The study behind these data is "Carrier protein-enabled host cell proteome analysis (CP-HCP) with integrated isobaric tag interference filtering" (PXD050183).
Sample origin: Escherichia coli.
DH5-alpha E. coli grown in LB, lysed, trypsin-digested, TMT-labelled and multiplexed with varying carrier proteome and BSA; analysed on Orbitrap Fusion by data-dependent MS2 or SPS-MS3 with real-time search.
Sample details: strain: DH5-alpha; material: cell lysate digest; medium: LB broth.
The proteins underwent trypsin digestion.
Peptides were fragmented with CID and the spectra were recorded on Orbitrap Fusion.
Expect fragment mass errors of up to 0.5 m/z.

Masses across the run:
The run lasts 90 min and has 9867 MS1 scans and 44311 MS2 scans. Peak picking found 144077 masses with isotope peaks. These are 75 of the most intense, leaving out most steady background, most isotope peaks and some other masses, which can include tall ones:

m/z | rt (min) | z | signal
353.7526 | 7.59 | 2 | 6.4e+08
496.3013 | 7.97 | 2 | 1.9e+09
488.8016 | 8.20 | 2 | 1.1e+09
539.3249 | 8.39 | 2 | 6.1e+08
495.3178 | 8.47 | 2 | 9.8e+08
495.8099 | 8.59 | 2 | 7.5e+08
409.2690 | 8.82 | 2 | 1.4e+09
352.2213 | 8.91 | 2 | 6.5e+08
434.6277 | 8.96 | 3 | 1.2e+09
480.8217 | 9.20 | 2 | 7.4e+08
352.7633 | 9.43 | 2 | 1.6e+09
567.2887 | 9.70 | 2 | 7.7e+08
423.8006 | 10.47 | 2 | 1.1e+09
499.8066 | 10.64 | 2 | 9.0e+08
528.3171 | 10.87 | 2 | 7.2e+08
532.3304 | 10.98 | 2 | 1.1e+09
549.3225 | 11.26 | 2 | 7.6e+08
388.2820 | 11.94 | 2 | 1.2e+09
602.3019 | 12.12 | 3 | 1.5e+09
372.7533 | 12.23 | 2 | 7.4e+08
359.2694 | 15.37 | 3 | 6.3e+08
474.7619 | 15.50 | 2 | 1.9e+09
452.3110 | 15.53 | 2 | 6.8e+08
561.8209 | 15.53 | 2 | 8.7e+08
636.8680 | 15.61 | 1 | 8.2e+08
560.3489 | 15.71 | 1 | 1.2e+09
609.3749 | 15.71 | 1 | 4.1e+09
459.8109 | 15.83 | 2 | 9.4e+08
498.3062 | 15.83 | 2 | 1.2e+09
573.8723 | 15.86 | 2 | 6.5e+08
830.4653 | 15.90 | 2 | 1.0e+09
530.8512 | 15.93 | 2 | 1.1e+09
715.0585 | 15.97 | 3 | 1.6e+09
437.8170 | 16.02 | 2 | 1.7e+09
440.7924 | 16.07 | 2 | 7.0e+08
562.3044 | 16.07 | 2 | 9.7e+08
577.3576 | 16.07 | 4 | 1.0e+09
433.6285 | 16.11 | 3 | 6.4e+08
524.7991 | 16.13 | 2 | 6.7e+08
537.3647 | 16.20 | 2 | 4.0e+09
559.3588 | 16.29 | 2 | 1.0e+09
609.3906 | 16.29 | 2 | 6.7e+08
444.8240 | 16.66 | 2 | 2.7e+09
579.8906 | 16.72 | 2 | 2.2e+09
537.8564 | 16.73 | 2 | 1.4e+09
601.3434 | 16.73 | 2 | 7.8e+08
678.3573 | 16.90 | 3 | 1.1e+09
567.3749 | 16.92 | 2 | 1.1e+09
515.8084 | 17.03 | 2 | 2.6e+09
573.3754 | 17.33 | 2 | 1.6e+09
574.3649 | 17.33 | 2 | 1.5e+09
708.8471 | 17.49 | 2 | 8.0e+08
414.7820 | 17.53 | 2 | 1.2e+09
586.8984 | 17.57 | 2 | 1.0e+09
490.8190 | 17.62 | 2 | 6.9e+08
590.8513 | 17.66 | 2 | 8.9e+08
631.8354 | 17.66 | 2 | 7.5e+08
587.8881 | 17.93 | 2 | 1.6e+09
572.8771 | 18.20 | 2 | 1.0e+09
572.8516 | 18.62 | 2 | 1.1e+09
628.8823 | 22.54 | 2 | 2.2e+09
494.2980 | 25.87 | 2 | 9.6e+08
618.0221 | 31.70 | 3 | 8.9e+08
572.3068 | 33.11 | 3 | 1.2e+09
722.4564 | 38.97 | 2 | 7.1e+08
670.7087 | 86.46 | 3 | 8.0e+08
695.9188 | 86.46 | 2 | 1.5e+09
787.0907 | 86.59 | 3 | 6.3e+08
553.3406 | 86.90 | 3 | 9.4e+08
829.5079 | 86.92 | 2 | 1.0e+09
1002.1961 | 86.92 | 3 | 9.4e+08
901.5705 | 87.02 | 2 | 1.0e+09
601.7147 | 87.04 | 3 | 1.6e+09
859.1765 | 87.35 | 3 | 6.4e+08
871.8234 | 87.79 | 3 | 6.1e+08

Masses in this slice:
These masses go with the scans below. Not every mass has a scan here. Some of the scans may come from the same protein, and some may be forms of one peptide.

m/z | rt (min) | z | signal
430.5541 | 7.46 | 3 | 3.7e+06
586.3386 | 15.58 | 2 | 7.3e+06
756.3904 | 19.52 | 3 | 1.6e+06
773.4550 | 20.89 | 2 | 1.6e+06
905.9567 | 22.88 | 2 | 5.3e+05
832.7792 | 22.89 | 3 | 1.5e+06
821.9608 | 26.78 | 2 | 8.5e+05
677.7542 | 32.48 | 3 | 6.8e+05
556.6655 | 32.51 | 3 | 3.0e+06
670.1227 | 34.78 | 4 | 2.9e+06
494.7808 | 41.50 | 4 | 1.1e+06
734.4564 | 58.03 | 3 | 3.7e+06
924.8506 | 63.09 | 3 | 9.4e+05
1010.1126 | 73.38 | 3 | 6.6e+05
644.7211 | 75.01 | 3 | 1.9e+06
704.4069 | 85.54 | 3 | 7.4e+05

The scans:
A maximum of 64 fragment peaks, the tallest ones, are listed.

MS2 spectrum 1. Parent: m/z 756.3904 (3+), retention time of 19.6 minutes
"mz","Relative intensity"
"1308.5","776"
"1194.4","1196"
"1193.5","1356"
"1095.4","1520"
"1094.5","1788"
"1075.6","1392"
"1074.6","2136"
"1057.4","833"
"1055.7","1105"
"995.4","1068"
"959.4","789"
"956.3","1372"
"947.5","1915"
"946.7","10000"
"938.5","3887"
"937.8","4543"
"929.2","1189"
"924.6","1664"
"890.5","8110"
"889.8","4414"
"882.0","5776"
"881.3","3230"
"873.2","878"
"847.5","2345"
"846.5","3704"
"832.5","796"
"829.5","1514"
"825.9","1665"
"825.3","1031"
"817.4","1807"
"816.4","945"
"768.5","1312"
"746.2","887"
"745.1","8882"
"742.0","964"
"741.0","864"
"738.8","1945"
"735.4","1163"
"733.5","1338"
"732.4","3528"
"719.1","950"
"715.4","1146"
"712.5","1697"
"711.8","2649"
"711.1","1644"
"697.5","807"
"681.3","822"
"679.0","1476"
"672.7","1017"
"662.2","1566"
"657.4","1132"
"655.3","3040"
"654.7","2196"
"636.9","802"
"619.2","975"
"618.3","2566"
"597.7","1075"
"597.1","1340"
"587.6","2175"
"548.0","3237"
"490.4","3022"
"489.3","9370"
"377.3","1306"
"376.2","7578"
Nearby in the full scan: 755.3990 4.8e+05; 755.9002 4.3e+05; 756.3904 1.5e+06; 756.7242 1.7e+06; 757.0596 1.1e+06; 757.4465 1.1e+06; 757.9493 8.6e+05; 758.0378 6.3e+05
Ranked matches:
1) SEQHAQGADAVVDLNNELK(+229.16) (0.99)
From: Lysine--tRNA ligase (lysS, P0A8N3)
Ions assigned:
| m/z | ion |
|---|---|
| 946.7 | b18++ |
| 489.3 | y2+ |
| 376.2 | y1+ |
| 889.8 | b17++ |
| 846.5 | y5+ |
| 732.4 | y4+ |
| 548.0 | b11++ |
| 490.4 | y2+ isotope |
| 711.8 | b14++ |
| 618.3 | y3+ |
| 847.5 | y5+ isotope |
| 654.7 | b13++ |
| 587.6 | y8++ |
| 1074.6 | y7+ |
| 1094.5 | b11+ |
| 825.9 | b16++ |
| 1095.4 | b11+ isotope |
| 1075.6 | y7+ isotope |
| 1193.5 | b12+ |
| 597.1 | b12++ |
| 733.5 | y4+ isotope |
| 768.5 | b15++ |
| 377.3 | y1+ isotope |
| 1194.4 | b12+ isotope |
| 715.4 | y4-NH3+ |
| 995.4 | b10+ |
| 672.7 | y10++ |
| 619.2 | y3+ isotope |
| 816.4 | b16-H2O++ |
| 681.3 | b6+ |
| 636.9 | y9++ |
| 959.4 | y6+ |
| 1308.5 | b13+ |

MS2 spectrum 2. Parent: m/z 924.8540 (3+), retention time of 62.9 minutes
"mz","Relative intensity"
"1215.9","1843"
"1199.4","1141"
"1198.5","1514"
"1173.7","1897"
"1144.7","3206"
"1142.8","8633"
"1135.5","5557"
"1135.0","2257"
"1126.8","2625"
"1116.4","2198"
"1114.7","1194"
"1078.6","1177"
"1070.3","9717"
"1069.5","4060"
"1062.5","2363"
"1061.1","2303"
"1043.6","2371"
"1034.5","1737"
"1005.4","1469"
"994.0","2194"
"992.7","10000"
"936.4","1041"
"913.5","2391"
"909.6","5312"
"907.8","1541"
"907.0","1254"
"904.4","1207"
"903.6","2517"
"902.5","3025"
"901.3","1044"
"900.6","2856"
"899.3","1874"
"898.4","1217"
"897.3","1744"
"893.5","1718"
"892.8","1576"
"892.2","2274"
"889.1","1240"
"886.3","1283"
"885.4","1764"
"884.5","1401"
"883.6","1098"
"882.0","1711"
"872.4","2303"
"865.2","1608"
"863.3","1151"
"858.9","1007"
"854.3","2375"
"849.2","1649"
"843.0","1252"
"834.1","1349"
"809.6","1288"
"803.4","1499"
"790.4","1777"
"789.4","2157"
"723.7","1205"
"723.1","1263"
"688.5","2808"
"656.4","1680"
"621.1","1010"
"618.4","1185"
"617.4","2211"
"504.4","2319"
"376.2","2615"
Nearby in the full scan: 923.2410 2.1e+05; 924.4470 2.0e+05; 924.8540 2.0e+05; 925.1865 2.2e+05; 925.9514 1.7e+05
Ranked matches:
1) (+229.16)-QQAVNQTATSDALANQLTALQK(+229.16) (0.99)
From: Protein HemX (hemX, P09127)
Ions assigned:
| m/z | ion |
|---|---|
| 992.7 | b17++ |
| 1135.5 | b20++ |
| 1069.5 | b19-H2O++ |
| 1144.7 | y8+ |
| 902.5 | y6+ |
| 688.5 | y4+ |
| 376.2 | y1+ |
| 504.4 | y2+ |
| 872.4 | b15++ |
| 617.4 | y3+ |
| 789.4 | y5+ |
| 656.4 | b4+ |
| 884.5 | y6-H2O+ |
| 723.1 | b12++ |
| 618.4 | y3+ isotope |
| 1078.6 | b19++ |
| 936.4 | b16++ |

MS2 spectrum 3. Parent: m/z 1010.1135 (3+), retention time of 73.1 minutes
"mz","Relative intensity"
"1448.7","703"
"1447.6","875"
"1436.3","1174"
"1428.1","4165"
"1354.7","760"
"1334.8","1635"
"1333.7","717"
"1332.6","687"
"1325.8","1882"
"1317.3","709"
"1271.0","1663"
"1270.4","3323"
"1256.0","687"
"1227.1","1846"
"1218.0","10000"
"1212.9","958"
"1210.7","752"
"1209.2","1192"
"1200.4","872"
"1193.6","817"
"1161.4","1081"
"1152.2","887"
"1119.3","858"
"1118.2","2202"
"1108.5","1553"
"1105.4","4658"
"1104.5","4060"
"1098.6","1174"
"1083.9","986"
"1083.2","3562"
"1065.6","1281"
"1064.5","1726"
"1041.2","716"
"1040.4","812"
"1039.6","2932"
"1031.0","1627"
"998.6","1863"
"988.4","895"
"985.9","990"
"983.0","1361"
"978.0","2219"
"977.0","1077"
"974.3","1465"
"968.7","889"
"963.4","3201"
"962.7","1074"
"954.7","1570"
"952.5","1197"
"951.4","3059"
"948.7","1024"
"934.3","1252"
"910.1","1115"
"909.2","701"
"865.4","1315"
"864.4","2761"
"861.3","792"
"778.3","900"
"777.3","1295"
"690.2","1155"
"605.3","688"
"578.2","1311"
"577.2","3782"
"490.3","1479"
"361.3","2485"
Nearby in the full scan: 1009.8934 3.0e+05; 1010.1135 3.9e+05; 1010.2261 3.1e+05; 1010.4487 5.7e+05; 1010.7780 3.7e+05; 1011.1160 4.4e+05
Ranked matches:
1) (+229.16)-LADNDSDGSPMDSDGEELSSSISEWR (0.90)
From: Protein HemX (hemX, P09127)
Ions assigned:
| m/z | ion |
|---|---|
| 1428.1 | b25++ |
| 1104.5 | b9+ |
| 577.2 | y4+ |
| 1083.2 | b19++ |
| 1270.4 | b23++ |
| 963.4 | y17++ |
| 951.4 | y8+ |
| 1039.6 | b18++ |
| 864.4 | y7+ |
| 361.3 | y2+ |
| 1064.5 | y9+ |
| 490.3 | y3+ |
| 983.0 | b17++ |
| 865.4 | y7+ isotope |
| 578.2 | y4+ isotope |
| 777.3 | y6+ |
| 1065.6 | y9+ isotope |
| 952.5 | y8+ isotope |
| 690.2 | y5+ |
| 1447.6 | b12+ |
| 1193.6 | y10+ |
| 1333.7 | b11+ isotope |
| 1448.7 | b12+ isotope |
| 909.2 | b16-H2O++ |
| 1332.6 | b11+ |

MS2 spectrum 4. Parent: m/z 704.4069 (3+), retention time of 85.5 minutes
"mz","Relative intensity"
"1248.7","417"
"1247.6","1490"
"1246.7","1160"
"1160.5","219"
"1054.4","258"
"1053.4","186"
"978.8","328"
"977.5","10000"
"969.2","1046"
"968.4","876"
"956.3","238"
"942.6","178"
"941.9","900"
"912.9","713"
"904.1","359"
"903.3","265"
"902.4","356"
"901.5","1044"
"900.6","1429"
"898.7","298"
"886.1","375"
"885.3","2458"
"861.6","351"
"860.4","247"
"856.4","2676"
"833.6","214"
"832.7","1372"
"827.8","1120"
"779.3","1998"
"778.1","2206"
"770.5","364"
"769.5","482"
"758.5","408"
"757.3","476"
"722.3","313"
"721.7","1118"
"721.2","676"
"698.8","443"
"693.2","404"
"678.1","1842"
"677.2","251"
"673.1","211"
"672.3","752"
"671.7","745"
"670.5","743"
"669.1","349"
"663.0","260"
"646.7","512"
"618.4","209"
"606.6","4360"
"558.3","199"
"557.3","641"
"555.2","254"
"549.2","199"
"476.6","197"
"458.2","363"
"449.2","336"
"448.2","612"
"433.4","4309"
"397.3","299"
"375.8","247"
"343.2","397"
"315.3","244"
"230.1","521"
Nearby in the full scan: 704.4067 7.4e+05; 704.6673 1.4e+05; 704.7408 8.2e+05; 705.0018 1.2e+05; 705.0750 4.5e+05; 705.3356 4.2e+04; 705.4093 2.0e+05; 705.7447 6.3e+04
Ranked matches:
1) (+229.16)-YK(+229.16)DSGSDMVLVGLLR (0.99)
From: Hypoxanthine phosphoribosyltransferase (hpt, P0A9M2)
Ions assigned:
| m/z | ion |
|---|---|
| 606.6 | b7++ |
| 433.4 | b3++ |
| 856.4 | b12++ |
| 778.1 | b10++ |
| 900.6 | y8+ |
| 1246.7 | y12+ |
| 827.8 | b11++ |
| 721.7 | b9++ |
| 969.2 | b14++ |
| 901.5 | y8+ isotope |
| 670.5 | y6+ |
| 557.3 | y5+ |
| 769.5 | y7+ |
| 458.2 | y4+ |
| 375.8 | b2++ |
| 558.3 | y5+ isotope |

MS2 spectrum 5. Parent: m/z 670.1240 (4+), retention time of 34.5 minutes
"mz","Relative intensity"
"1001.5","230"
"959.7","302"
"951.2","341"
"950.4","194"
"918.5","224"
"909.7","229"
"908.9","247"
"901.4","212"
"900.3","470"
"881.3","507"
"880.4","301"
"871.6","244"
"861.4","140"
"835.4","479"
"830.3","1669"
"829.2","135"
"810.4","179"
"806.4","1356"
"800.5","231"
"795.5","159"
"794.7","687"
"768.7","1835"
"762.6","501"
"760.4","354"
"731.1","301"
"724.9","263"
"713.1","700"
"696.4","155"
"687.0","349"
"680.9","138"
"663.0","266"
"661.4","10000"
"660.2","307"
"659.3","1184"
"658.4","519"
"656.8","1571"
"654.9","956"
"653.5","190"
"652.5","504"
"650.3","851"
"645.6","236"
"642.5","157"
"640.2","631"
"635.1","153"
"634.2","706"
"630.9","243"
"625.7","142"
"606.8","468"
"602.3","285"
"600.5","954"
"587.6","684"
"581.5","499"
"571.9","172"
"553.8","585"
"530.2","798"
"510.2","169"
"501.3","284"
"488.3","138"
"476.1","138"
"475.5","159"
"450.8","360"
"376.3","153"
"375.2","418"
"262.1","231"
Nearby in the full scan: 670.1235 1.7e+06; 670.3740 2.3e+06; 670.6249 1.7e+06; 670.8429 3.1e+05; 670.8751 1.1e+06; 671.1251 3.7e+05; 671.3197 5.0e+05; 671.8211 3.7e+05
Ranked matches:
1) (+229.16)-HQPLLEQHVLYATGTTGNLISR (0.99)
From: Methylglyoxal synthase (mgsA, P0A732)
Ions assigned:
| m/z | ion |
|---|---|
| 768.7 | b19+++ |
| 830.3 | b12++ |
| 656.8 | b9++ |
| 806.4 | b20+++ |
| 659.3 | y6+ |
| 600.5 | b14-H2O+++ |
| 794.7 | b11++ |
| 375.2 | y3+ |
| 760.4 | y7+ |
| 660.2 | y6+ isotope |
| 959.7 | b15++ |
| 602.3 | y5+ |
| 262.1 | y2+ |
| 918.5 | y9+ |
| 376.3 | y3+ isotope |

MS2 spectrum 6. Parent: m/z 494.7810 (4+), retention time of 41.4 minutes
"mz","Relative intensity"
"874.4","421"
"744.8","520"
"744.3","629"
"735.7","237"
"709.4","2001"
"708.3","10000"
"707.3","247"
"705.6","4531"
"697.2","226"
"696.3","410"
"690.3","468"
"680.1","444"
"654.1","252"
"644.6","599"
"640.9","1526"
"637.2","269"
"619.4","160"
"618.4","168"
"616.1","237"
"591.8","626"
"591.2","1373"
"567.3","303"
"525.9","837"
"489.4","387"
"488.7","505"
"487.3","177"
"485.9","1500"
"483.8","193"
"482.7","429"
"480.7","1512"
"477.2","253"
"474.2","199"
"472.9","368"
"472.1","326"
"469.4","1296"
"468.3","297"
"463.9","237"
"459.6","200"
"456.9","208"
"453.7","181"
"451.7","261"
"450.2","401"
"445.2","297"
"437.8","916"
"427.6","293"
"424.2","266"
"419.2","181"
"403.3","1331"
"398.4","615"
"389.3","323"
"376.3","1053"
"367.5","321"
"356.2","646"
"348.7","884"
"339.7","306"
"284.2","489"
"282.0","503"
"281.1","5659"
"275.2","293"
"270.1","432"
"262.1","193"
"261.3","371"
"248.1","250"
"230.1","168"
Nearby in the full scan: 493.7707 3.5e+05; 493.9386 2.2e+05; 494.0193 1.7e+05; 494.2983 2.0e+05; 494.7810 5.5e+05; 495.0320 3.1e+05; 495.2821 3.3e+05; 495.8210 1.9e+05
Ranked matches:
1) (+229.16)-HTVEVMIPEAEIK(+229.16) plus a sodium ion in place of a proton (+21.982 Da), site not determined (0.90)
From: Hypoxanthine phosphoribosyltransferase (hpt, P0A9M2)
Ions assigned:
| m/z | ion |
|---|---|
| 705.6 | y10++ |
| 640.9 | y9++ |
| 591.2 | y8++ |
| 469.4 | y6++ |
| 376.3 | y1+ |
| 348.7 | b4++ |
| 525.9 | y7++ |
| 696.3 | b4+ |
| 489.4 | y2+ |
| 567.3 | b3+ |
| 468.3 | b2+ |
| 463.9 | b6++ |
| 697.2 | b4+ isotope |

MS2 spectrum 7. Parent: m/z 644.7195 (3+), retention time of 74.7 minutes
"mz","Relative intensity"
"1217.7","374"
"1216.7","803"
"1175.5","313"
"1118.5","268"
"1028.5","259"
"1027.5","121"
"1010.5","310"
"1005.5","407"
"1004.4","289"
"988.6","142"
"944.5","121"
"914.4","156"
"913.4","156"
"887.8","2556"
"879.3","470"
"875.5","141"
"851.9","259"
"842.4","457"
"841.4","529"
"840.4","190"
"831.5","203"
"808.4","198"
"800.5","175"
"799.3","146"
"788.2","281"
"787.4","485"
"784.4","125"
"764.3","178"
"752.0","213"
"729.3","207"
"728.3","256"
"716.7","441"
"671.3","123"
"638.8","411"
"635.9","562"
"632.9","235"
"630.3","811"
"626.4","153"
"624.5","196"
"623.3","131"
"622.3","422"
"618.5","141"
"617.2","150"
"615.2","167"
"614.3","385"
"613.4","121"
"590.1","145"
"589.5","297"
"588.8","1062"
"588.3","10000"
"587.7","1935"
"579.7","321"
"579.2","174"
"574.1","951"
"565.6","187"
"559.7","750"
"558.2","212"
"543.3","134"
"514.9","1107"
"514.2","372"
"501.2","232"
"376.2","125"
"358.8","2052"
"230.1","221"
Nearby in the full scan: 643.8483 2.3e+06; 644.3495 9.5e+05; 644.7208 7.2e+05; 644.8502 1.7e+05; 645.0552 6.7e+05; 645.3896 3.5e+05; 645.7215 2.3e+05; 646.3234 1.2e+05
Ranked matches:
1) (+229.16)-SLAIC(+57.02)TLLDK(+229.16)PSR (0.90)
From: Hypoxanthine phosphoribosyltransferase (hpt, P0A9M2)
Ions assigned:
| m/z | ion |
|---|---|
| 358.8 | y4++ |
| 1216.7 | b9+ |
| 787.4 | b10++ |
| 638.8 | p-H2O+++ |
| 614.3 | b4+ |
| 1217.7 | b9+ isotope |
| 579.7 | y8++ |
| 501.2 | b3+ |
| 752.0 | y11++ |
| 831.5 | y5+ |
| 615.2 | b4+ isotope |
| 988.6 | b7+ |
| 875.5 | b6+ |

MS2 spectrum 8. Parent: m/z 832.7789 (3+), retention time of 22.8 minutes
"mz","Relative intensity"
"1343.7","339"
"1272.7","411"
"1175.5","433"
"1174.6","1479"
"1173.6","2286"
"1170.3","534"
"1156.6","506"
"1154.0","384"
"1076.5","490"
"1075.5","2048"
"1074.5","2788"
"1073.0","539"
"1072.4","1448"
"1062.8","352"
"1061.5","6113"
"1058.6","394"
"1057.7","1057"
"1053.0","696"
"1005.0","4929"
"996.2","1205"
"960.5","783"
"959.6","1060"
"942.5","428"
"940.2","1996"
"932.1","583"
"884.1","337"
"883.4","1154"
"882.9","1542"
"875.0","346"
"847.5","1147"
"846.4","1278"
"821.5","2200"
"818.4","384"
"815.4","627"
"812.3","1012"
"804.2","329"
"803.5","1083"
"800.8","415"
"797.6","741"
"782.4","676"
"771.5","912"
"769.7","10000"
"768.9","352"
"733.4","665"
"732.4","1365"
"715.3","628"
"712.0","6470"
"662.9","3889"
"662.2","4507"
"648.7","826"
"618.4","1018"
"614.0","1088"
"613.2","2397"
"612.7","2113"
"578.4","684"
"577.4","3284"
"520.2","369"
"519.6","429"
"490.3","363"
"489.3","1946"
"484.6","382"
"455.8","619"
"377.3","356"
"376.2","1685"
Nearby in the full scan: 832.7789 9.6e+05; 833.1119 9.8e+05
Compared with scan 1, the neutral mass is about 229.17 Da heavier. Recurring here: scan 1's y1+, y2+, y3+, y4+, y5+, y6+ and y7+. Shifted by that mass, divided by the ion's charge: that scan's b11++ to 662.2, b12++ to 712.0, b13++ to 769.7, b15++ to 882.9, b16++ to 940.2.
Ranked matches:
1) (+229.16)-SEQHAQGADAVVDLNNELK(+229.16) (0.99)
From: Lysine--tRNA ligase (lysS, P0A8N3)
Ions assigned:
| m/z | ion |
|---|---|
| 769.7 | b13++ |
| 712.0 | b12++ |
| 1061.5 | b18++ |
| 1005.0 | b17++ |
| 662.2 | b11++ |
| 577.4 | b9++ |
| 1074.5 | y7+ |
| 613.2 | b10++ |
| 1173.6 | y8+ |
| 1075.5 | y7+ isotope |
| 940.2 | b16++ |
| 489.3 | y2+ |
| 376.2 | y1+ |
| 882.9 | b15++ |
| 1174.6 | y8+ isotope |
| 732.4 | y4+ |
| 846.4 | y5+ |
| 959.6 | y6+ |
| 618.4 | y3+ |
| 960.5 | y6+ isotope |
| 782.4 | b5+ |
| 733.4 | y4+ isotope |
| 455.8 | b6++ |
| 1156.6 | y8-NH3+ |
| 942.5 | y6-NH3+ |
| 1272.7 | y9+ |
| 490.3 | y2+ isotope |
| 377.3 | y1+ isotope |
| 1343.7 | y10+ |

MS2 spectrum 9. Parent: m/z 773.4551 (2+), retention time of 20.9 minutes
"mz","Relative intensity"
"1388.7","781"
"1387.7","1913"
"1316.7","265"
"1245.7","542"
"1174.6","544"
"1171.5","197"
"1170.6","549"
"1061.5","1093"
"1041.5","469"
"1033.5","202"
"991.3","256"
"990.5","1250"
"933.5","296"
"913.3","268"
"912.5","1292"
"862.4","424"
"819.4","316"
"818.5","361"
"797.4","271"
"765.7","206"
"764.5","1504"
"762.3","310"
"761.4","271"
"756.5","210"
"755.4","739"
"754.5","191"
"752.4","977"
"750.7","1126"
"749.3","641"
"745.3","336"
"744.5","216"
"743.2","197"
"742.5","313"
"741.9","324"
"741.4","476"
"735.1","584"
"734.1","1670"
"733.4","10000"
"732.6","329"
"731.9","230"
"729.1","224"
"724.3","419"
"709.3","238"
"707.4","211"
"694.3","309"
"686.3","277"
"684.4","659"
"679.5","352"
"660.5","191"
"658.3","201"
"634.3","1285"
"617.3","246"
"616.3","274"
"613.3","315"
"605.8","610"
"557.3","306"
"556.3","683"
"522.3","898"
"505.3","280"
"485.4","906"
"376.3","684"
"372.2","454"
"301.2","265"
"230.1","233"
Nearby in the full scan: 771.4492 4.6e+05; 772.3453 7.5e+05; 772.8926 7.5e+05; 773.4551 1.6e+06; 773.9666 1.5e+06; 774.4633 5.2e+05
Ranked matches: no peptide assigned

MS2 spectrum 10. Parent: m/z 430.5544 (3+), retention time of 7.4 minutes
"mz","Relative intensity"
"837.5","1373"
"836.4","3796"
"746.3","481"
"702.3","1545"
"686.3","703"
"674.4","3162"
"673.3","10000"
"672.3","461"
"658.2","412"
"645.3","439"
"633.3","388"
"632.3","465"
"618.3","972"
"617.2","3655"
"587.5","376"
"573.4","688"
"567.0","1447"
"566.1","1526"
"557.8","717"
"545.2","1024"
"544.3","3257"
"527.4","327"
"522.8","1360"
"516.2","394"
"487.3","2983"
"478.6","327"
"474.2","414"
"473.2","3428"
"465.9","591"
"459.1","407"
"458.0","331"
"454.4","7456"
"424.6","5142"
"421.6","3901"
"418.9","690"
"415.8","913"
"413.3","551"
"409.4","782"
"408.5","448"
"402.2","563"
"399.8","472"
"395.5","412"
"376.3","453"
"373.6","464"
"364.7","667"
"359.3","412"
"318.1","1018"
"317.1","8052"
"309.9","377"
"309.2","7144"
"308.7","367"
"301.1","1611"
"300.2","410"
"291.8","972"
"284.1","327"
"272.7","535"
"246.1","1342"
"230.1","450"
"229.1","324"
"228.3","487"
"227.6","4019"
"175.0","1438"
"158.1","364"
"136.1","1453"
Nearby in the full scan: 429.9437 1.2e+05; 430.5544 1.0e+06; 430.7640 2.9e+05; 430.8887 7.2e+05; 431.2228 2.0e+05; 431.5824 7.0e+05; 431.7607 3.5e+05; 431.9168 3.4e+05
Ranked matches:
1) (+229.16)-ENAEYHAAR (0.99)
From: Transcription elongation factor GreA (greA, P0A6W7)
Ions assigned:
| m/z | ion |
|---|---|
| 673.3 | b4+ |
| 317.1 | y3+ |
| 454.4 | y4+ |
| 309.2 | y5++ |
| 424.6 | p-H2O+++ |
| 227.6 | y4++ |
| 836.4 | b5+ |
| 617.2 | y5+ |
| 473.2 | b2+ |
| 544.3 | b3+ |
| 674.4 | b4+ isotope |
| 487.3 | b6++ |
| 136.1 | immonium Y |
| 175.0 | y1+ |
| 837.5 | b5+ isotope |
| 522.8 | b7++ |
| 246.1 | y2+ |
| 545.2 | b3+ isotope |
| 618.3 | y5+ isotope |
| 746.3 | y6+ |
| 373.6 | y6++ |
| 474.2 | b2+ isotope |
| 359.3 | b1+ |
| 516.2 | a3+ |

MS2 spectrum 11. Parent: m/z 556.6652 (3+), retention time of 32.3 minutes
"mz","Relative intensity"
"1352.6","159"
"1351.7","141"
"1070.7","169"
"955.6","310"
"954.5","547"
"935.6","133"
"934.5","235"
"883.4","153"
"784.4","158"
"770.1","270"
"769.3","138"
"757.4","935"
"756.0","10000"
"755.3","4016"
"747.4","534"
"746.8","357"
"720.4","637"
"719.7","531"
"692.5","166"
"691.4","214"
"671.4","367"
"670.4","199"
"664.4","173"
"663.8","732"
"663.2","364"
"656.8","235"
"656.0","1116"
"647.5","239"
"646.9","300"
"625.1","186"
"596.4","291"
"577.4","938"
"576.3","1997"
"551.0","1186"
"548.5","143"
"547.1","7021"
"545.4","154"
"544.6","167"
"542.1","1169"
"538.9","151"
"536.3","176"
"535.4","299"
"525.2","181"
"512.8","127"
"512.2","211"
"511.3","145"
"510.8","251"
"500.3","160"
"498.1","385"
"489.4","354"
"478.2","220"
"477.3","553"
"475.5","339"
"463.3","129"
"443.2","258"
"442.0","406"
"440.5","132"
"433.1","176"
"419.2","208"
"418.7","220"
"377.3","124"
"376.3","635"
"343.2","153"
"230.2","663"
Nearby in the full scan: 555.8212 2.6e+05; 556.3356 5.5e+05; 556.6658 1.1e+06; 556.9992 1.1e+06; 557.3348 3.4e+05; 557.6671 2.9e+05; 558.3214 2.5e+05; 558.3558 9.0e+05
Ranked matches:
1) (+229.16)-LSNAQVIDVTK(+229.16) and a sodium ion in place of a proton (+21.982 Da), position not fixed by the fragments (0.40)
2) something else (0.60)
From: Transcription elongation factor GreA (greA, P0A6W7), if the peptide is right
Ions assigned:
| m/z | ion |
|---|---|
| 547.1 | b8++ |
| 576.3 | y3+ |
| 551.0 | p-H2O+++ |
| 577.4 | y3+ isotope |
| 376.3 | y1+ |
| 477.3 | y2+ |
| 646.9 | b10++ |
| 596.4 | b9++ |
| 377.3 | y1+ isotope |

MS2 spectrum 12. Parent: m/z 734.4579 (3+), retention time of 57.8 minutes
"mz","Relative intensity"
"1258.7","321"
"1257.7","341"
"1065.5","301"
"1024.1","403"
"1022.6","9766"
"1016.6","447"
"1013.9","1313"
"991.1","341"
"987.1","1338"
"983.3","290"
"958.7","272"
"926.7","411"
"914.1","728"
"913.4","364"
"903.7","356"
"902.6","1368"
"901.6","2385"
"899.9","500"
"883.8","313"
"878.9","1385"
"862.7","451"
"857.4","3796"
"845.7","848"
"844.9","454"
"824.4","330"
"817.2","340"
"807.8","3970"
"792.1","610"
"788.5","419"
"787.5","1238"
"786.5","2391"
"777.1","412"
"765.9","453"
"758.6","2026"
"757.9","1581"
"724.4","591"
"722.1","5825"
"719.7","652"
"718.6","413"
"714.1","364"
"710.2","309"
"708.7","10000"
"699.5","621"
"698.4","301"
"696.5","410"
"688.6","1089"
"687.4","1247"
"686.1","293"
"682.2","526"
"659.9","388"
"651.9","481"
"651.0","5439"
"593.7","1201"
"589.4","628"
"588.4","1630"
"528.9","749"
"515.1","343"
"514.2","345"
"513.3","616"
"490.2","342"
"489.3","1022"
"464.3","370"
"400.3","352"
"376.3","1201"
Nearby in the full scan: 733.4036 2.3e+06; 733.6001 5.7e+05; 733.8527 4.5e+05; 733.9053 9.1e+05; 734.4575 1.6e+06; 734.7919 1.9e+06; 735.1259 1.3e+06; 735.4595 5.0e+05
Ranked matches:
1) (+229.16)-GLIGK(+229.16)EEDDVVVIK(+229.16) (0.99)
From: Transcription elongation factor GreA (greA, P0A6W7)
Ions assigned:
| m/z | ion |
|---|---|
| 708.7 | b9++ |
| 651.0 | b8++ |
| 807.8 | b11++ |
| 857.4 | b12++ |
| 786.5 | y5+ |
| 901.6 | y6+ |
| 588.4 | y3+ |
| 757.9 | b10++ |
| 902.6 | y6+ isotope |
| 687.4 | y4+ |
| 787.5 | y5+ isotope |
| 593.7 | b7++ |
| 376.3 | y1+ |
| 489.3 | y2+ |
| 528.9 | b6++ |
| 589.4 | y3+ isotope |
| 513.3 | b3+ |
| 844.9 | y11++ |
| 1016.6 | y7+ |
| 464.3 | b5++ |
| 400.3 | b2+ |
| 490.2 | y2+ isotope |
| 1257.7 | y9-NH3+ |
| 1258.7 | y9-NH3+ isotope |

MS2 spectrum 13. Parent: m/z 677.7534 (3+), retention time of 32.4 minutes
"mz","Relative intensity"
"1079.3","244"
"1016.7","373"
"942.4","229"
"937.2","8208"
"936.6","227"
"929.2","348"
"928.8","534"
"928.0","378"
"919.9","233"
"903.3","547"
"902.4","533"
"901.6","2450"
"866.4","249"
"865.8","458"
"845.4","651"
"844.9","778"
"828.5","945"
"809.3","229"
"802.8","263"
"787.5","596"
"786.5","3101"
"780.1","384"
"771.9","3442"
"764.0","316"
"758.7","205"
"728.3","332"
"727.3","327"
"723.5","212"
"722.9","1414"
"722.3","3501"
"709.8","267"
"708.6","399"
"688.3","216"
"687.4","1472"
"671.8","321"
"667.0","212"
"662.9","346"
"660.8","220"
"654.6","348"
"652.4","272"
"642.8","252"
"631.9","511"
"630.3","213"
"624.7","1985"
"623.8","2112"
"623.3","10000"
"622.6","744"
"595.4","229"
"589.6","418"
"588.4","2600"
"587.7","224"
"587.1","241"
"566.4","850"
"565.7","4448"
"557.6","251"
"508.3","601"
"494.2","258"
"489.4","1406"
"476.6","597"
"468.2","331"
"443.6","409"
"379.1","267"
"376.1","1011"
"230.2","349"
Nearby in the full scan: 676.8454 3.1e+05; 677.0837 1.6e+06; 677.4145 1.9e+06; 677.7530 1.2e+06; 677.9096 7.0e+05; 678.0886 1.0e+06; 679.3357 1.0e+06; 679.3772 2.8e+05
Against scan 12, the neutral mass is about 170.11 Da lighter. Shared peaks include scan 12's y1+, y2+, y3+, y4+, y5+, y6+ and y7+. Shifted by that mass, divided by the ion's charge: that scan's b8++ to 565.7 (b6++ here), b9++ to 623.3 (b7++ here), b11++ to 722.3 (b9++ here), b12++ to 771.9 (b10++ here).
Ranked matches:
1) (+229.16)-IGK(+229.16)EEDDVVVIK(+229.16) (0.99)
From: Transcription elongation factor GreA (greA, P0A6W7)
Ions assigned:
| m/z | ion |
|---|---|
| 623.3 | b7++ |
| 565.7 | b6++ |
| 722.3 | b9++ |
| 771.9 | b10++ |
| 786.5 | y5+ |
| 588.4 | y3+ |
| 901.6 | y6+ |
| 687.4 | y4+ |
| 489.4 | y2+ |
| 376.1 | y1+ |
| 828.5 | b11++ |
| 787.5 | y5+ isotope |
| 589.6 | y3+ isotope |
| 1016.7 | y7+ |
| 688.3 | y4+ isotope |

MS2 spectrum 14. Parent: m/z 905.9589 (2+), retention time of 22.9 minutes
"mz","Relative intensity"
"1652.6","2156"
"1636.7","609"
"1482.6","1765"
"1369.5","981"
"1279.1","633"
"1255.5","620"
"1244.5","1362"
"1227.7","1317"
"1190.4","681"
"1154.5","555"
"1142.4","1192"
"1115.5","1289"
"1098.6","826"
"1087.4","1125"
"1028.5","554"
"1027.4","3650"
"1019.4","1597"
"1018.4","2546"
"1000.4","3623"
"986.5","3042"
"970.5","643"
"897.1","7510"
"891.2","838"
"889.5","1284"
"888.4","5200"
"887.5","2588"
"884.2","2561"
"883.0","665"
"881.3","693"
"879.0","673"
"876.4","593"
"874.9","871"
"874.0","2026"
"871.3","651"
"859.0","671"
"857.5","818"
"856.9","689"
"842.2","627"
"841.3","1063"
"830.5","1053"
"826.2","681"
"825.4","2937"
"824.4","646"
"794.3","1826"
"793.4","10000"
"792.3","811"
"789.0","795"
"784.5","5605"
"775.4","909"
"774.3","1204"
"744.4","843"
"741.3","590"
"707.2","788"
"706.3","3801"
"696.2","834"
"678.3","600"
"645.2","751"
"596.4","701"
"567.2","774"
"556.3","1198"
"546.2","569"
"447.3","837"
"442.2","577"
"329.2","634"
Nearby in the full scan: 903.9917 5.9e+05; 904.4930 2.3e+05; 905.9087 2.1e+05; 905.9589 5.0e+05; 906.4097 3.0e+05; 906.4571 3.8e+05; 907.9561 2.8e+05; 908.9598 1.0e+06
Ranked matches:
1) (+229.16)-VLNLDSDEEQTYR (0.99)
From: Transcription elongation factor GreA (greA, P0A6W7)
Ions assigned:
| m/z | ion |
|---|---|
| 897.1 | p-H2O++ |
| 784.5 | b5+ |
| 1027.4 | y8+ |
| 986.5 | b7+ |
| 825.4 | y6+ |
| 1482.6 | y12+ |
| 1244.5 | b9+ |
| 1115.5 | b8+ |
| 556.3 | b3+ |
| 1142.4 | y9+ |
| 1369.5 | y11+ |
| 696.2 | y5+ |
| 1098.6 | b8-NH3+ |
| 567.2 | y4+ |
| 329.2 | b1+ |
| 1255.5 | y10+ |
| 1636.7 | b12+ |
| 678.3 | y5-H2O+ |
| 442.2 | b2+ |
| 1028.5 | y8+ isotope |

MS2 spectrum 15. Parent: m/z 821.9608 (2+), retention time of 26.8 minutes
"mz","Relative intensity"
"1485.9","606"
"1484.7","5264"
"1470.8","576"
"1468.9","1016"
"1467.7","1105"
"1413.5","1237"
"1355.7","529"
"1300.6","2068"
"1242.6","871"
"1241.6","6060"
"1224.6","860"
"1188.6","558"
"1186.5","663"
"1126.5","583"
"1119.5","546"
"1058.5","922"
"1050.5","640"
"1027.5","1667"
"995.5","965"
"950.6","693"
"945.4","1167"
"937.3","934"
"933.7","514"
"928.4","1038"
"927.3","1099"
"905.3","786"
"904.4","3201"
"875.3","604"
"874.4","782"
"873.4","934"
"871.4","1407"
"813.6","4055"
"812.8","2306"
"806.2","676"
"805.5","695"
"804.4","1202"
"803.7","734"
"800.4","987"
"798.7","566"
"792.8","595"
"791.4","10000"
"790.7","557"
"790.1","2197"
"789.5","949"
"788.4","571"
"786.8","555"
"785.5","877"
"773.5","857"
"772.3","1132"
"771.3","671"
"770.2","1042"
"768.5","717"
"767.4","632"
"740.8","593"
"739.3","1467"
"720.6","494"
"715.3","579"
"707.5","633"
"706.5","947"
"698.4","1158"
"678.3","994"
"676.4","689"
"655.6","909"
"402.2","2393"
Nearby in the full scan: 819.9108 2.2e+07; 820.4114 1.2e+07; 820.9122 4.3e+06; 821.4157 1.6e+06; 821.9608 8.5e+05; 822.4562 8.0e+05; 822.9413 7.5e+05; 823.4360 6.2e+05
Ranked matches:
1) (+229.16)-LNQLSNQVDNLR (0.99)
From: Protein HemX (hemX, P09127)
Ions assigned:
| m/z | ion |
|---|---|
| 1241.6 | b9+ |
| 402.2 | y3+ |
| 812.8 | p-H2O++ |
| 1300.6 | y11+ |
| 1027.5 | b7+ |
| 945.4 | y8+ |
| 698.4 | b4+ |
| 927.3 | y8-H2O+ |
| 1058.5 | y9+ |
| 785.5 | b5+ |
| 1242.6 | b9+ isotope |
| 1224.6 | b9-NH3+ |
| 768.5 | b5-NH3+ |
| 1186.5 | y10+ |
| 767.4 | b5-H2O+ |
| 1126.5 | b8+ |
| 1355.7 | b10+ |

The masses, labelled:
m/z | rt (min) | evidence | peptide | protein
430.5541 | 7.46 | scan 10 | (+229.16)-ENAEYHAAR | greA
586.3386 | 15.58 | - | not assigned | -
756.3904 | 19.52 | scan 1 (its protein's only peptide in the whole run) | SEQHAQGADAVVDLNNELK(+229.16) | lysS (rests on one peptide)
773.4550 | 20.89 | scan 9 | not assigned | -
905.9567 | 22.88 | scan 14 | (+229.16)-VLNLDSDEEQTYR | greA
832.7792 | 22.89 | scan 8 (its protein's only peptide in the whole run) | (+229.16)-SEQHAQGADAVVDLNNELK(+229.16) | lysS (rests on one peptide)
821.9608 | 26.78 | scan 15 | (+229.16)-LNQLSNQVDNLR | hemX
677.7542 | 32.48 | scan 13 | (+229.16)-IGK(+229.16)EEDDVVVIK(+229.16) | greA
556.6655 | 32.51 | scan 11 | (+229.16)-LSNAQVIDVTK(+229.16) plus a sodium ion in place of a proton (+21.982 Da), site not determined (only a guess) | greA, if the peptide is right
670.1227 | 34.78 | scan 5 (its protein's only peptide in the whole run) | (+229.16)-HQPLLEQHVLYATGTTGNLISR | mgsA (rests on one peptide)
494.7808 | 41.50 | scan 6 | (+229.16)-HTVEVMIPEAEIK(+229.16) and a sodium ion in place of a proton (+21.982 Da), position not fixed by the fragments | hpt
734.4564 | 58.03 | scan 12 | (+229.16)-GLIGK(+229.16)EEDDVVVIK(+229.16) | greA
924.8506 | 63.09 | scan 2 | (+229.16)-QQAVNQTATSDALANQLTALQK(+229.16) | hemX
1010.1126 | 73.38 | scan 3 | (+229.16)-LADNDSDGSPMDSDGEELSSSISEWR | hemX
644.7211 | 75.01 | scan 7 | (+229.16)-SLAIC(+57.02)TLLDK(+229.16)PSR | hpt
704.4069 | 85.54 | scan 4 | (+229.16)-YK(+229.16)DSGSDMVLVGLLR | hpt

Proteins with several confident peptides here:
- Scans 2, 3 and 15: 3 peptides of Protein HemX (hemX, P09127). These scans cover residues 60-81 and 206-243 of its 393 residues.
- Scans 4, 6 and 7: 3 peptides of Hypoxanthine phosphoribosyltransferase (hpt, P0A9M2). These scans cover residues 3-15, 29-43 and 122-134 of its 178 residues.
- Scans 10, 12, 13 and 14: 4 peptides of Transcription elongation factor GreA (greA, P0A6W7). These scans cover residues 44-52, 94-106 and 129-142 of its 158 residues. Scan 11 may belong here too.